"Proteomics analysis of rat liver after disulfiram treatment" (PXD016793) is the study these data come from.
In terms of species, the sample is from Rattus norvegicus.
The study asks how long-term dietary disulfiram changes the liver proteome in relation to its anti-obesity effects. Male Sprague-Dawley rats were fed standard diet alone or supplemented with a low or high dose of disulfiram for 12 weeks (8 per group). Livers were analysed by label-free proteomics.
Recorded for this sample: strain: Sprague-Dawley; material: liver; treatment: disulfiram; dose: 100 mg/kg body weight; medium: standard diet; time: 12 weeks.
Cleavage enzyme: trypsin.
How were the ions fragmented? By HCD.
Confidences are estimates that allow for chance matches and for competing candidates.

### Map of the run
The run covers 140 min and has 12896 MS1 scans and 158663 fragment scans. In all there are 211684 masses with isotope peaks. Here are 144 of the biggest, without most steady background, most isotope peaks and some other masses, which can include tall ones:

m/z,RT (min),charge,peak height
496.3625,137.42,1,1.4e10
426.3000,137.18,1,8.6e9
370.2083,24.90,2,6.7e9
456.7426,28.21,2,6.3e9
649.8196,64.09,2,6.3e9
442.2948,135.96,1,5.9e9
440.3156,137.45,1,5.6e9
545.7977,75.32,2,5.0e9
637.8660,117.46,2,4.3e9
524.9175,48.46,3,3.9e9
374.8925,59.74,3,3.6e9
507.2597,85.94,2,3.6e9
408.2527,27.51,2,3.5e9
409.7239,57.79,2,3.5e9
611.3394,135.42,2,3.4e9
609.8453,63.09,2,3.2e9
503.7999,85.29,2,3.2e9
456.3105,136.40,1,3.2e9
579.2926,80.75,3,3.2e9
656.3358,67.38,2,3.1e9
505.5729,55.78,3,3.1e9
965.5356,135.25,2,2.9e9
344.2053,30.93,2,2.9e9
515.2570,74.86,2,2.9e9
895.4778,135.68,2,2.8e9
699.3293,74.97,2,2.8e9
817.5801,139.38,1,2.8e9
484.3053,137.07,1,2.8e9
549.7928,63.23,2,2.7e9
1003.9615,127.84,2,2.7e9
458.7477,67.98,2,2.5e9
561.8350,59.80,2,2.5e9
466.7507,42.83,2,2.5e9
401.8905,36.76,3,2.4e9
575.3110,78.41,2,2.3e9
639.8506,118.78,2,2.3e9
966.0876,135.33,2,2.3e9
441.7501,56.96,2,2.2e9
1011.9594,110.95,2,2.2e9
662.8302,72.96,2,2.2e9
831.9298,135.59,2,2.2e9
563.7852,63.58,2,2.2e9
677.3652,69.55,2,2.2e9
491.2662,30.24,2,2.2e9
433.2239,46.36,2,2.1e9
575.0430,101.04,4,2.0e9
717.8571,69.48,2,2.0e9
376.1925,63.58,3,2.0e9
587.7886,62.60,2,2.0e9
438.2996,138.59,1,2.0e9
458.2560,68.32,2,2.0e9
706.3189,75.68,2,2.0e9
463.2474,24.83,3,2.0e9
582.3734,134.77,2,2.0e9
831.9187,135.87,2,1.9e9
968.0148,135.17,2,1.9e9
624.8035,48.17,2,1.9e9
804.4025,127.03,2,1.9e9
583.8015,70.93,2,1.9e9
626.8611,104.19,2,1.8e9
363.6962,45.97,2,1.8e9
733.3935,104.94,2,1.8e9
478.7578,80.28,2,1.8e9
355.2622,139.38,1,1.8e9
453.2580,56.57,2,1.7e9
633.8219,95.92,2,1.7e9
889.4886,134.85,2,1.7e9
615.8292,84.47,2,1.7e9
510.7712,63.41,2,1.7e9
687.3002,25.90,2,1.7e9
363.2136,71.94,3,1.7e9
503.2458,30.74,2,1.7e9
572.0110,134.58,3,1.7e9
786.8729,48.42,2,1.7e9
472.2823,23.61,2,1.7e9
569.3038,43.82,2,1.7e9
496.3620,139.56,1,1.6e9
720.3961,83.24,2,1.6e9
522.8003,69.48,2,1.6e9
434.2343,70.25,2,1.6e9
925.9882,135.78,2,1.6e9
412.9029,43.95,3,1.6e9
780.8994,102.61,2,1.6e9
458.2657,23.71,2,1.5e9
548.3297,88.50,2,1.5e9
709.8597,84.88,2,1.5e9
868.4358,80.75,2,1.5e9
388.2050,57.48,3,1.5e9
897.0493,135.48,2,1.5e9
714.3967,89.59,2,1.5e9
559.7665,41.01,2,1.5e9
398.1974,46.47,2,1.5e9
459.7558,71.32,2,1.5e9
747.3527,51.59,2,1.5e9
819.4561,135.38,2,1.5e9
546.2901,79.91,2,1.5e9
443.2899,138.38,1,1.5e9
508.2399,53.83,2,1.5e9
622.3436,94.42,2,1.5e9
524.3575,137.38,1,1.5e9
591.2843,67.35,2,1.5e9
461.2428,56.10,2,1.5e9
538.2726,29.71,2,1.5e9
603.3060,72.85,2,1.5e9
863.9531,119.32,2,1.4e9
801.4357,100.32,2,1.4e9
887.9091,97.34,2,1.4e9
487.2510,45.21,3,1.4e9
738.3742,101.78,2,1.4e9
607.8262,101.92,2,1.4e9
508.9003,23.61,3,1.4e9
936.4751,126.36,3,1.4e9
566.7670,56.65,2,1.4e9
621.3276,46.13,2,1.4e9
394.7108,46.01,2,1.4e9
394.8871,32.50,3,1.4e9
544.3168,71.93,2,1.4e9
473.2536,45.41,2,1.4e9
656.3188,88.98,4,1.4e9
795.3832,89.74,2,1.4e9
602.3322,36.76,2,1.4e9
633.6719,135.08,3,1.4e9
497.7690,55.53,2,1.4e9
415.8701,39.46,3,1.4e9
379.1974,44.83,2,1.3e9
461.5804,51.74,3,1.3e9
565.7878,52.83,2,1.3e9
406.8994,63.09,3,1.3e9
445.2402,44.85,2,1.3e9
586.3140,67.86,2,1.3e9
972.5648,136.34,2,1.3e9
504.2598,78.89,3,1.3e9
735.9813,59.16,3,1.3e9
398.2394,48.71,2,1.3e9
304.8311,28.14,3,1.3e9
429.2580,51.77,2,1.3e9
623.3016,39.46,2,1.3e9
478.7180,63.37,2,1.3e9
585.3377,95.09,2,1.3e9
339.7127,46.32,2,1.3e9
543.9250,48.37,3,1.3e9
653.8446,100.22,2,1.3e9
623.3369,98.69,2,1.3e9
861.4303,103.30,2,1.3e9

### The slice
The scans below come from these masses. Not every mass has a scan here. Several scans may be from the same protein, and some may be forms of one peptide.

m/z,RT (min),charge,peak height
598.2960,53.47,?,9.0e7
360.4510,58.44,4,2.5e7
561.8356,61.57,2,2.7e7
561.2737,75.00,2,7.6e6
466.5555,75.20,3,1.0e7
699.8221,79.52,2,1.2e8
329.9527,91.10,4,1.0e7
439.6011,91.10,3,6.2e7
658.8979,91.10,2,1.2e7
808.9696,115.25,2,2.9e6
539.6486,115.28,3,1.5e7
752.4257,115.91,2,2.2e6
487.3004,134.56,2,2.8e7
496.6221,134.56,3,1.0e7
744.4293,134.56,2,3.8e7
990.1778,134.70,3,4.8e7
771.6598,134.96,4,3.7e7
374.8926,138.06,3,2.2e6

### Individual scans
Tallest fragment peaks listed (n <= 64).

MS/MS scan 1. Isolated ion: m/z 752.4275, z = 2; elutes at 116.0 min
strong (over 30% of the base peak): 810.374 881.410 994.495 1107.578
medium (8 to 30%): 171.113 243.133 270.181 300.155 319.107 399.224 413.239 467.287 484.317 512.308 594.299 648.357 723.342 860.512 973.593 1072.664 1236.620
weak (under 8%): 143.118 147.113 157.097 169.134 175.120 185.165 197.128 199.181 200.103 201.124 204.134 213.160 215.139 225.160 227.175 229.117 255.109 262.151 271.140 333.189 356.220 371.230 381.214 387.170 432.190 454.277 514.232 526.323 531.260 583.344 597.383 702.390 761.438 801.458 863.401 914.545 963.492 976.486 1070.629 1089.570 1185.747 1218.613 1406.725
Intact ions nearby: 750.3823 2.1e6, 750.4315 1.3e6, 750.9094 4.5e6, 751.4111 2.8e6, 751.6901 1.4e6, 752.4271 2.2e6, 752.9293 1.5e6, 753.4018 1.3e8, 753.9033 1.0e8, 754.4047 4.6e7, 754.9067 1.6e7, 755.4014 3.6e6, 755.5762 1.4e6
Rank 1: GNM[Oxidation]IVIVLGHHLGK
How sure: 90%
Source protein: Hemoglobin subunit beta-1 (Hbb, P02091) (or a close relative)
Peaks accounted for: 147.113: y1; 204.134: y2; 255.109: b3-CH4SO; 319.107: b3; 432.190: b4; 454.277: y4; 514.232: b5-NH3; 531.260: b5; 648.357: y6; 761.438: y7; 860.512: y8; 973.593: y9; 1072.664: y10; 1185.747: y11

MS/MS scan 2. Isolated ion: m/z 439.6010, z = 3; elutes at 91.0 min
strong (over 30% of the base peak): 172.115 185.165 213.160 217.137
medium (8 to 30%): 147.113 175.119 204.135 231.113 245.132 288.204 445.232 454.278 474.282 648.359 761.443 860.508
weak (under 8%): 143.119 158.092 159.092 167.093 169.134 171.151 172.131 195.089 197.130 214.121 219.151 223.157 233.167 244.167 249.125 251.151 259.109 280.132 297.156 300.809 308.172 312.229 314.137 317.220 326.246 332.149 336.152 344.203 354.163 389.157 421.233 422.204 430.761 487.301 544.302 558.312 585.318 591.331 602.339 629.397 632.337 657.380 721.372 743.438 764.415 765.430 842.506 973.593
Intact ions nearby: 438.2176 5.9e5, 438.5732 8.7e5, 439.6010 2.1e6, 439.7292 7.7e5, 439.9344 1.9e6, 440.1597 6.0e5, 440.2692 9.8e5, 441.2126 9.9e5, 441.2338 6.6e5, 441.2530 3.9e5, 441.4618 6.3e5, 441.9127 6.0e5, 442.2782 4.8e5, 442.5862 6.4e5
Relative to scan 1, this peptide measures about 187.06 Da lighter. Shared peaks include scan 1's y1, y2, y4, y6, y7, y8 and y9. Shifted by that mass: scan 1's b4 to 245.132 (b2 here), b5 to 344.203 (b3 here).
Rank 1: MIVIVLGHHLGK
How sure: 99%
Source protein: Hemoglobin subunit beta-1 (Hbb, P02091) (or a close relative)
Peaks accounted for: 147.113: y1; 167.093: int GH-CO; 185.165: int IV-CO; 195.089: int GH; 204.135: y2; 213.160: int IV; 217.137: a2; 223.157: int HL-CO; 245.132: b2; 251.151: int HL; 308.172: int LGH; 312.229: int VIV; 317.220: y3; 326.246: int IVI; 332.149: int GHH; 344.203: b3; 430.761: y8++; 445.232: int LGHH; 454.278: y4; 487.301: y9++; 591.331: y5; 648.359: y6; 761.443: y7; 860.508: y8; 973.593: y9

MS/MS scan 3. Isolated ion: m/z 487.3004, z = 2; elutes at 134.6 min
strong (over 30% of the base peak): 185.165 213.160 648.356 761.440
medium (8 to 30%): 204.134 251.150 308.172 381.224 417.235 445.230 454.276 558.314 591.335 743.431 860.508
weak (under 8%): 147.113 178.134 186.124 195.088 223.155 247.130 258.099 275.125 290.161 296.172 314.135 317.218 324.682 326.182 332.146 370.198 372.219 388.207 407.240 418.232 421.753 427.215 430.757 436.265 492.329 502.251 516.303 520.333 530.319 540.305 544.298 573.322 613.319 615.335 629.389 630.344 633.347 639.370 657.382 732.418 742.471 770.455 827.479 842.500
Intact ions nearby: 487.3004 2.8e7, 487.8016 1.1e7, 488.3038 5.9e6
Against scan 2, the neutral mass is about 343.19 Da lighter. The peaks in common include that scan's y2, y3, y4, y5, y6, y7, y8 and y8++.
Rank 1: IVLGHHLGK
How sure: 99%
Source protein: Hemoglobin subunit beta-1 (Hbb, P02091) (or a close relative)
Peaks accounted for: 147.113: y1; 185.165: a2; 186.124: y2-H2O; 195.088: int GH; 204.134: y2; 213.160: b2; 223.155: int HL-CO; 247.130: int HH-CO; 251.150: int HL; 275.125: int HH; 296.172: y5++; 308.172: int LGH; 317.218: y3; 324.682: y6++; 332.146: int GHH; 381.224: y7++; 388.207: int HHL; 407.240: int VLGH; 430.757: y8++; 436.265: y4-H2O; 445.230: int LGHH; 454.276: y4; 591.335: y5; 629.389: a6; 639.370: b6-H2O; 648.356: y6; 657.382: b6; 761.440: y7; 860.508: y8

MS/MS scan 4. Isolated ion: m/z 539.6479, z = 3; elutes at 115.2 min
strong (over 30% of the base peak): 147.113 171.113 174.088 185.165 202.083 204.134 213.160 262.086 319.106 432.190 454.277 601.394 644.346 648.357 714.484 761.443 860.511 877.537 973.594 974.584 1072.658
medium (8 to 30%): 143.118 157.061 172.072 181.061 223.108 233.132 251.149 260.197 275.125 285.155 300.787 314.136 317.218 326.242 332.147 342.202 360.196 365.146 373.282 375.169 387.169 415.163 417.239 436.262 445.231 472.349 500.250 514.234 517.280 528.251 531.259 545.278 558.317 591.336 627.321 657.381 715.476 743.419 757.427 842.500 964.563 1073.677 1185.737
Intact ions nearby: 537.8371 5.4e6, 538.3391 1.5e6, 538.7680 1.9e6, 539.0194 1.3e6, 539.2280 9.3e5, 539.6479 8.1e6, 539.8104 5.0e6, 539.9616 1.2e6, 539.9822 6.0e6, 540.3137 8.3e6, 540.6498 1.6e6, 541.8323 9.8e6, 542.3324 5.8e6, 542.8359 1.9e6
Compared with scan 1, the neutral mass is about 113.08 Da heavier. Recurring here: that scan's y2, y4, y6, y7, y8, y9, y10 and y11. Shifted by that mass: scan 1's b3 to 432.190 (b4 here), b4 to 545.278 (b5 here), b5 to 644.346 (b6 here).
Rank 1: LGNM[Oxidation]IVIVLGHHLGK
How sure: 99%
Source protein: Hemoglobin subunit beta-1 (Hbb, P02091) (or a close relative)
Peaks accounted for: 143.118: a2; 147.113: y1; 171.113: b2; 172.072: int GN; 185.165: int IV-CO; 204.134: y2; 213.160: int IV; 251.149: int HL; 262.086: int NM[Oxidation]; 275.125: int HH; 285.155: b3; 317.218: y3; 319.106: int GNM[Oxidation]; 326.242: int IVI; 332.147: int GHH; 360.196: int M[Oxidation]IV; 375.169: int NM[Oxidation]I; 415.163: b4-NH3; 432.190: b4; 445.231: int LGHH; 454.277: y4; 517.280: a5; 528.251: b5-NH3; 545.278: b5; 591.336: y5; 627.321: b6-NH3; 644.346: b6; 648.357: y6; 757.427: b7; 761.443: y7; 860.511: y8; 973.594: y9; 1072.658: y10; 1185.737: y11

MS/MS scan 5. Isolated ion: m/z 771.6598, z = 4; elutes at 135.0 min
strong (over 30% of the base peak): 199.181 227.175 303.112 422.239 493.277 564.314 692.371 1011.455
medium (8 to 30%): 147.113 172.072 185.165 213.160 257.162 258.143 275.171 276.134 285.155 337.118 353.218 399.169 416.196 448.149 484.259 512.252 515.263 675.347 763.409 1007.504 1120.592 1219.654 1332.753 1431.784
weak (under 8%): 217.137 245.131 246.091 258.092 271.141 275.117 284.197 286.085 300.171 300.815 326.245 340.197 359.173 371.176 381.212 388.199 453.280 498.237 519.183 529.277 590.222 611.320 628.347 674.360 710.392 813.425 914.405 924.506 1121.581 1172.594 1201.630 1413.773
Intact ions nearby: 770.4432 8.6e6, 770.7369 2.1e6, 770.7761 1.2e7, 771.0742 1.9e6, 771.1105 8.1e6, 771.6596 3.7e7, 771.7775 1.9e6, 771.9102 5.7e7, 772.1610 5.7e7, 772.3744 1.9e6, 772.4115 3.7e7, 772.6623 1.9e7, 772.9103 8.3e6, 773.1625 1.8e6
Rank 1: LLGNMIVIVLGHHLGKEFTPC[Trioxidation]AQAAFQK
How sure: 40%
Source protein: Hemoglobin subunit beta-1 (Hbb, P02091) (or a close relative), if the peptide is right
Peaks accounted for: 147.113: y1; 172.072: int GN; 185.165: int IV-CO; 199.181: a2; 213.160: int IV; 217.137: int MI-CO; 227.175: b2; 245.131: int MI; 246.091: int NM; 257.162: y2-H2O; 258.143: y2-NH3; 271.141: int AQA; 275.171: y2; 276.134: int FQ; 284.197: b3; 285.155: int LGN; 303.112: int GNM; 326.245: int IVI; 359.173: int NMI; 381.212: b4-NH3; 416.196: int LGNM; 422.239: y3; 448.149: int PC[Trioxidation]AQ; 493.277: y4; 512.252: b5-NH3; 519.183: int PC[Trioxidation]AQA; 529.277: b5; 564.314: y5; 590.222: int PC[Trioxidation]AQAA; 675.347: y6-NH3; 692.371: y6; 763.409: y7; 914.405: y8; 1011.455: y9

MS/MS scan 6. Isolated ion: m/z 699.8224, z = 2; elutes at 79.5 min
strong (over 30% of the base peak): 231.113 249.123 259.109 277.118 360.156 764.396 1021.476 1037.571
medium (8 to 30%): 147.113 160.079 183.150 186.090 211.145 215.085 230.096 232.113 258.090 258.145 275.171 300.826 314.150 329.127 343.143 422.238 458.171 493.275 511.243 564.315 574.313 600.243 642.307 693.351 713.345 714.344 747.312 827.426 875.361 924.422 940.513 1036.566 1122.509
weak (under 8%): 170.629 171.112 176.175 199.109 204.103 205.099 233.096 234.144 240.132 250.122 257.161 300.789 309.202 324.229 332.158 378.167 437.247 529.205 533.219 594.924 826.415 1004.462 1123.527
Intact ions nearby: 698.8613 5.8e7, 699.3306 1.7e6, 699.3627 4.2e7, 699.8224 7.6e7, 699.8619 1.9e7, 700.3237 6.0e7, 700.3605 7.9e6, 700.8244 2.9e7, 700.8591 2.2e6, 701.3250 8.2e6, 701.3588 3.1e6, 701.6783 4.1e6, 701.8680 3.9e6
Rank 1: EFTPC[Carbamidomethyl]AQ[Deamidated]AAFQK
How sure: 99%
Source protein: Hemoglobin subunit beta-1 (Hbb, P02091) (or a close relative)
Peaks accounted for: 147.113: y1; 171.112: int TP-CO; 199.109: int TP; 230.096: int PC[Carbamidomethyl]-CO; 249.123: a2; 257.161: y2-H2O; 258.090: int PC[Carbamidomethyl]; 258.145: y2-NH3; 259.109: b2-H2O; 275.171: y2; 277.118: b2; 329.127: int PC[Carbamidomethyl]A; 360.156: b3-H2O; 378.167: b3; 422.238: y3; 458.171: int PC[Carbamidomethyl]AQ[Deamidated]; 493.275: y4; 511.243: y9++; 529.205: int PC[Carbamidomethyl]AQ[Deamidated]A; 564.315: y5; 600.243: int PC[Carbamidomethyl]AQ[Deamidated]AA; 693.351: y6; 764.396: y7; 924.422: y8; 1004.462: y9-NH3; 1021.476: y9; 1122.509: y10

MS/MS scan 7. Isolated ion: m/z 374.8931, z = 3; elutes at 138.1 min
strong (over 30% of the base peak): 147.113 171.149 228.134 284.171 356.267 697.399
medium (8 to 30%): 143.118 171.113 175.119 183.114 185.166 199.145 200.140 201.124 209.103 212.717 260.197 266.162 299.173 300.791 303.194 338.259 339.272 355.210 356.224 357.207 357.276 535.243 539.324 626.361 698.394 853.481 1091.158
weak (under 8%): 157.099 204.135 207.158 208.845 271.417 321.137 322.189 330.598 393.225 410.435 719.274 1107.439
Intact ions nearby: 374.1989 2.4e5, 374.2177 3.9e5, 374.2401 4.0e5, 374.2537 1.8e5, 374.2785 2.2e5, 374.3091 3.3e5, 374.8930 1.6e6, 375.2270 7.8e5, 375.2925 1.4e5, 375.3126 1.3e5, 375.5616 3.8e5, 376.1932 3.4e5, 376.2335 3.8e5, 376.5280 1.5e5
Rank 1: VVAGVASALAHK
How sure: 99%
Source protein: Hemoglobin subunit beta-1 (Hbb, P02091) (or a close relative)
Peaks accounted for: 147.113: y1; 171.149: a2; 199.145: b2; 228.134: int VAG; 266.162: y2-H2O; 284.171: y2; 299.173: int AGVA; 322.189: int LAH; 355.210: y3; 393.225: int ALAH; 539.324: y5; 626.361: y6; 697.399: y7; 853.481: y9

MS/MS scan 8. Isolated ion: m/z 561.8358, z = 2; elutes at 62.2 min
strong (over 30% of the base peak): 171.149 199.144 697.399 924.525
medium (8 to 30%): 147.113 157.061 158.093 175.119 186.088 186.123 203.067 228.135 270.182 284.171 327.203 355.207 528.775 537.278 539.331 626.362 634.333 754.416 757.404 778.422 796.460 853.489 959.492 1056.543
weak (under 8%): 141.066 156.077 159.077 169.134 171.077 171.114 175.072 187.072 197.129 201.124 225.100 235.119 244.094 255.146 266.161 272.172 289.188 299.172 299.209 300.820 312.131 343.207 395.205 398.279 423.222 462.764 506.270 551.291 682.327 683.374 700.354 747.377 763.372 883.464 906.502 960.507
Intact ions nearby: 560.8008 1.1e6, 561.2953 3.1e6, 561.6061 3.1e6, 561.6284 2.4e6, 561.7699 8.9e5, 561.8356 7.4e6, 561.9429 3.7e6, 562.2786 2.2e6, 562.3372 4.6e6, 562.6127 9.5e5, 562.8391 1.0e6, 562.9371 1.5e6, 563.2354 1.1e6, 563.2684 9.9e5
Same neutral mass as scan 7, at another charge, but 76 min earlier. Recurring here: that scan's b2, y1, y2, y3, y5, y6, y7 and y9.
Rank 1: VVAGVASALAHK
How sure: 99%
Source protein: Hemoglobin subunit beta-1 (Hbb, P02091) (or a close relative)
Peaks accounted for: 141.066: int AS-H2O; 147.113: y1; 159.077: int AS; 171.114: int VA; 171.149: a2; 199.144: b2; 228.135: int VAG; 266.161: y2-H2O; 270.182: b3; 284.171: y2; 299.172: int AGVA; 299.209: a4; 327.203: b4; 355.207: y3; 462.764: y10++; 539.331: y5; 626.362: y6; 697.399: y7; 796.460: y8; 853.489: y9; 906.502: y10-H2O; 924.525: y10

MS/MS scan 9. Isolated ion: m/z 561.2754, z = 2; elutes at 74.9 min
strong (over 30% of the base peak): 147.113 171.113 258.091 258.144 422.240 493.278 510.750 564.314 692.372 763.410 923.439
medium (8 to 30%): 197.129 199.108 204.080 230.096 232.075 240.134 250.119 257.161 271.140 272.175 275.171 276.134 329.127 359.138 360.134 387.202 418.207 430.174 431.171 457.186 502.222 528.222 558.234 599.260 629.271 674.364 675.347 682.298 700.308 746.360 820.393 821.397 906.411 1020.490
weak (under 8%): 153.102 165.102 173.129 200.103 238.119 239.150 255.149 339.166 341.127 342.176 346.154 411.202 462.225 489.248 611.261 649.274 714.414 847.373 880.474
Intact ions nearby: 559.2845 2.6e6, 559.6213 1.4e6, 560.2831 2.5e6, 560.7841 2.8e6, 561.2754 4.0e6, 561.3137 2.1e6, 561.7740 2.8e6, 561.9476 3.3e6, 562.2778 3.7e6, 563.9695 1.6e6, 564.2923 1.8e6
Against scan 6, this peptide measures about 277.09 Da lighter. The peaks in common include scan 6's y1, y2, y3, y4 and y5.
Rank 1: TPC[Carbamidomethyl]AQAAFQK
How sure: 99%
Source protein: Hemoglobin subunit beta-1 (Hbb, P02091) (or a close relative)
Peaks accounted for: 147.113: y1; 171.113: a2; 199.108: b2; 200.103: int AQ; 204.080: int C[Carbamidomethyl]A-CO; 230.096: int PC[Carbamidomethyl]-CO; 232.075: int C[Carbamidomethyl]A; 257.161: y2-H2O; 258.091: int PC[Carbamidomethyl]; 258.144: y2-NH3; 271.140: int AQA; 275.171: y2; 276.134: int FQ; 329.127: int PC[Carbamidomethyl]A; 341.127: b3-H2O; 342.176: int AQAA; 359.138: b3; 360.134: int C[Carbamidomethyl]AQ; 418.207: int QAAF; 422.240: y3; 430.174: b4; 431.171: int C[Carbamidomethyl]AQA; 457.186: int PC[Carbamidomethyl]AQ; 462.225: y8++; 493.278: y4; 510.750: y9++; 528.222: int PC[Carbamidomethyl]AQA; 558.234: b5; 564.314: y5; 599.260: int PC[Carbamidomethyl]AQAA; 611.261: b6-H2O; 629.271: b6; 675.347: y6-NH3; 682.298: b7-H2O; 692.372: y6; 700.308: b7; 763.410: y7; 847.373: b8; 906.411: y8-NH3; 923.439: y8; 1020.490: y9

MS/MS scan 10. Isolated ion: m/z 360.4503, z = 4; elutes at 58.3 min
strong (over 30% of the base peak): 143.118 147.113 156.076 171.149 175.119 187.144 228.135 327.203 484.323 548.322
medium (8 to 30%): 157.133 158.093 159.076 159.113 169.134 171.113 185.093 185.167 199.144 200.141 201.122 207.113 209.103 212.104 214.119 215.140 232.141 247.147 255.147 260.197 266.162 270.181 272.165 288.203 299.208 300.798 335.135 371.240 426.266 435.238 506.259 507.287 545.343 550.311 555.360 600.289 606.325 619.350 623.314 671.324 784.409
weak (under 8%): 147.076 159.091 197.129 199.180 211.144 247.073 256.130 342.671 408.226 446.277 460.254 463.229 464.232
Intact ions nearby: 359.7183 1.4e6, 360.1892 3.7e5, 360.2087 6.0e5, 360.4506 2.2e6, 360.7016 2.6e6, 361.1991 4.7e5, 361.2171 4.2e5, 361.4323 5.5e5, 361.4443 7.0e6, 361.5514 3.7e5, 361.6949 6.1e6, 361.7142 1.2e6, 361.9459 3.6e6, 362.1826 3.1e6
Rank 1: no confident match

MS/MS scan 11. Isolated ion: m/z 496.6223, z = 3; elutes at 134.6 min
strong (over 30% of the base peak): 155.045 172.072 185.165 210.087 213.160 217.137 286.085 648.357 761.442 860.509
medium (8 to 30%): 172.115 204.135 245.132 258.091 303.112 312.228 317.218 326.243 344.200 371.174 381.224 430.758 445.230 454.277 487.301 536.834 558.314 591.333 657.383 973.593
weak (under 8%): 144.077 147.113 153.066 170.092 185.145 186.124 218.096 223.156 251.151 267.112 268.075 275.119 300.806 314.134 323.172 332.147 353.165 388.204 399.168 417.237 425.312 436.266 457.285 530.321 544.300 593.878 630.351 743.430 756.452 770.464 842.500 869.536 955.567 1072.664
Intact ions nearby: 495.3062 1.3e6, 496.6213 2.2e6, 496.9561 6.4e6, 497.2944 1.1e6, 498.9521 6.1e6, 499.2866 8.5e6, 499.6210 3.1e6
Compared with scan 1, the neutral mass is about 16.00 Da lighter. The peaks in common include scan 1's y1, y2, y4, y6, y7, y8, y9 and y10. Moved by the same mass: that scan's b3 to 303.112.
Rank 1: GNMIVIVLGHHLGK
How sure: 99%
Source protein: Hemoglobin subunit beta-1 (Hbb, P02091) (or a close relative)
Peaks accounted for: 144.077: a2; 147.113: y1; 155.045: b2-NH3; 172.072: b2; 185.165: int IV-CO; 186.124: y2-H2O; 204.135: y2; 213.160: int IV; 217.137: int MI-CO; 223.156: int HL-CO; 245.132: int MI; 251.151: int HL; 275.119: a3; 286.085: b3-NH3; 303.112: b3; 312.228: int VIV; 317.218: y3; 326.243: int IVI; 332.147: int GHH; 344.200: int MIV; 381.224: y7++; 399.168: b4-NH3; 425.312: int IVIV; 430.758: y8++; 436.266: y4-H2O; 445.230: int LGHH; 454.277: y4; 457.285: int MIVI; 487.301: y9++; 536.834: y10++; 591.333: y5; 648.357: y6; 761.442: y7; 860.509: y8; 973.593: y9; 1072.664: y10

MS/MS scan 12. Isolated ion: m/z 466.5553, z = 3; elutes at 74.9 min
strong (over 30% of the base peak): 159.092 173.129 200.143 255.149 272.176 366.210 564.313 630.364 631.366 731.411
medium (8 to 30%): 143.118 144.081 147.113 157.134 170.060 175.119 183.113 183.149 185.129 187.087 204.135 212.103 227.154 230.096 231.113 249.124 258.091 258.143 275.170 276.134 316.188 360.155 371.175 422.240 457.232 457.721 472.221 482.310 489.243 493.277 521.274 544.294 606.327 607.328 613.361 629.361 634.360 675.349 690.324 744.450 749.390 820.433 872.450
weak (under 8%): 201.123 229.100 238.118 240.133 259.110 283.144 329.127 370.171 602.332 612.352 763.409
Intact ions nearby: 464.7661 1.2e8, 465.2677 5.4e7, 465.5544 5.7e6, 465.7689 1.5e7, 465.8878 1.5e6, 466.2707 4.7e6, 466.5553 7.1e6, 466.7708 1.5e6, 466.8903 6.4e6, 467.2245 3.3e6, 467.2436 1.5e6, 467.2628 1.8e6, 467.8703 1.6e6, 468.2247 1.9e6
Against scan 6, the neutral mass is about 0.99 Da lighter. The peaks in common include that scan's y1, y2, y3, y4 and y5. Moved by the same mass: scan 6's y7 to 763.409.
Rank 1: EFTPC[Carbamidomethyl]AQAAFQK
How sure: 90%
Source protein: Hemoglobin subunit beta-1 (Hbb, P02091) (or a close relative)
Peaks accounted for: 147.113: y1; 249.124: a2; 258.143: y2-NH3; 259.110: b2-H2O; 275.170: y2; 360.155: b3-H2O; 422.240: y3; 493.277: y4; 564.313: y5; 675.349: y6-NH3; 763.409: y7

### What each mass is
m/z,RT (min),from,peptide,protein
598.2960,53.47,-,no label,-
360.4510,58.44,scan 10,no label,-
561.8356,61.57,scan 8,VVAGVASALAHK,Hbb (or a close relative)
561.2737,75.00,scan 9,TPC[Carbamidomethyl]AQAAFQK,Hbb (or a close relative)
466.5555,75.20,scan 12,EFTPC[Carbamidomethyl]AQAAFQK,Hbb (or a close relative)
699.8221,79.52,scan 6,EFTPC[Carbamidomethyl]AQ[Deamidated]AAFQK,Hbb (or a close relative)
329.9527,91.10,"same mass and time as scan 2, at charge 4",MIVIVLGHHLGK,Hbb (or a close relative)
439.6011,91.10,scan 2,MIVIVLGHHLGK,Hbb (or a close relative)
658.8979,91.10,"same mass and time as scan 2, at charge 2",MIVIVLGHHLGK,Hbb (or a close relative)
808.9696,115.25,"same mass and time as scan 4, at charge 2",LGNM[Oxidation]IVIVLGHHLGK,Hbb (or a close relative)
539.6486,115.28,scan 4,LGNM[Oxidation]IVIVLGHHLGK,Hbb (or a close relative)
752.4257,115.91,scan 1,GNM[Oxidation]IVIVLGHHLGK,Hbb (or a close relative)
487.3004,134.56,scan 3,IVLGHHLGK,Hbb (or a close relative)
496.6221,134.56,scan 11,GNMIVIVLGHHLGK,Hbb (or a close relative)
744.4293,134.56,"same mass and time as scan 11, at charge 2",GNMIVIVLGHHLGK,Hbb (or a close relative)
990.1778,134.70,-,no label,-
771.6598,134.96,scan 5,LLGNMIVIVLGHHLGKEFTPC[Trioxidation]AQAAFQK (only a guess),"Hbb (or a close relative), if the peptide is right"
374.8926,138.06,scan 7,VVAGVASALAHK,Hbb (or a close relative)

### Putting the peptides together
- Scans 1, 2, 3, 4, 6, 7, 8, 9, 11 and 12: 7 peptides of Hemoglobin subunit beta-1 (Hbb, P02091). These scans cover residues 107-145 of its 147 residues. Each could also come from a close relative. Scan 5 may belong here too.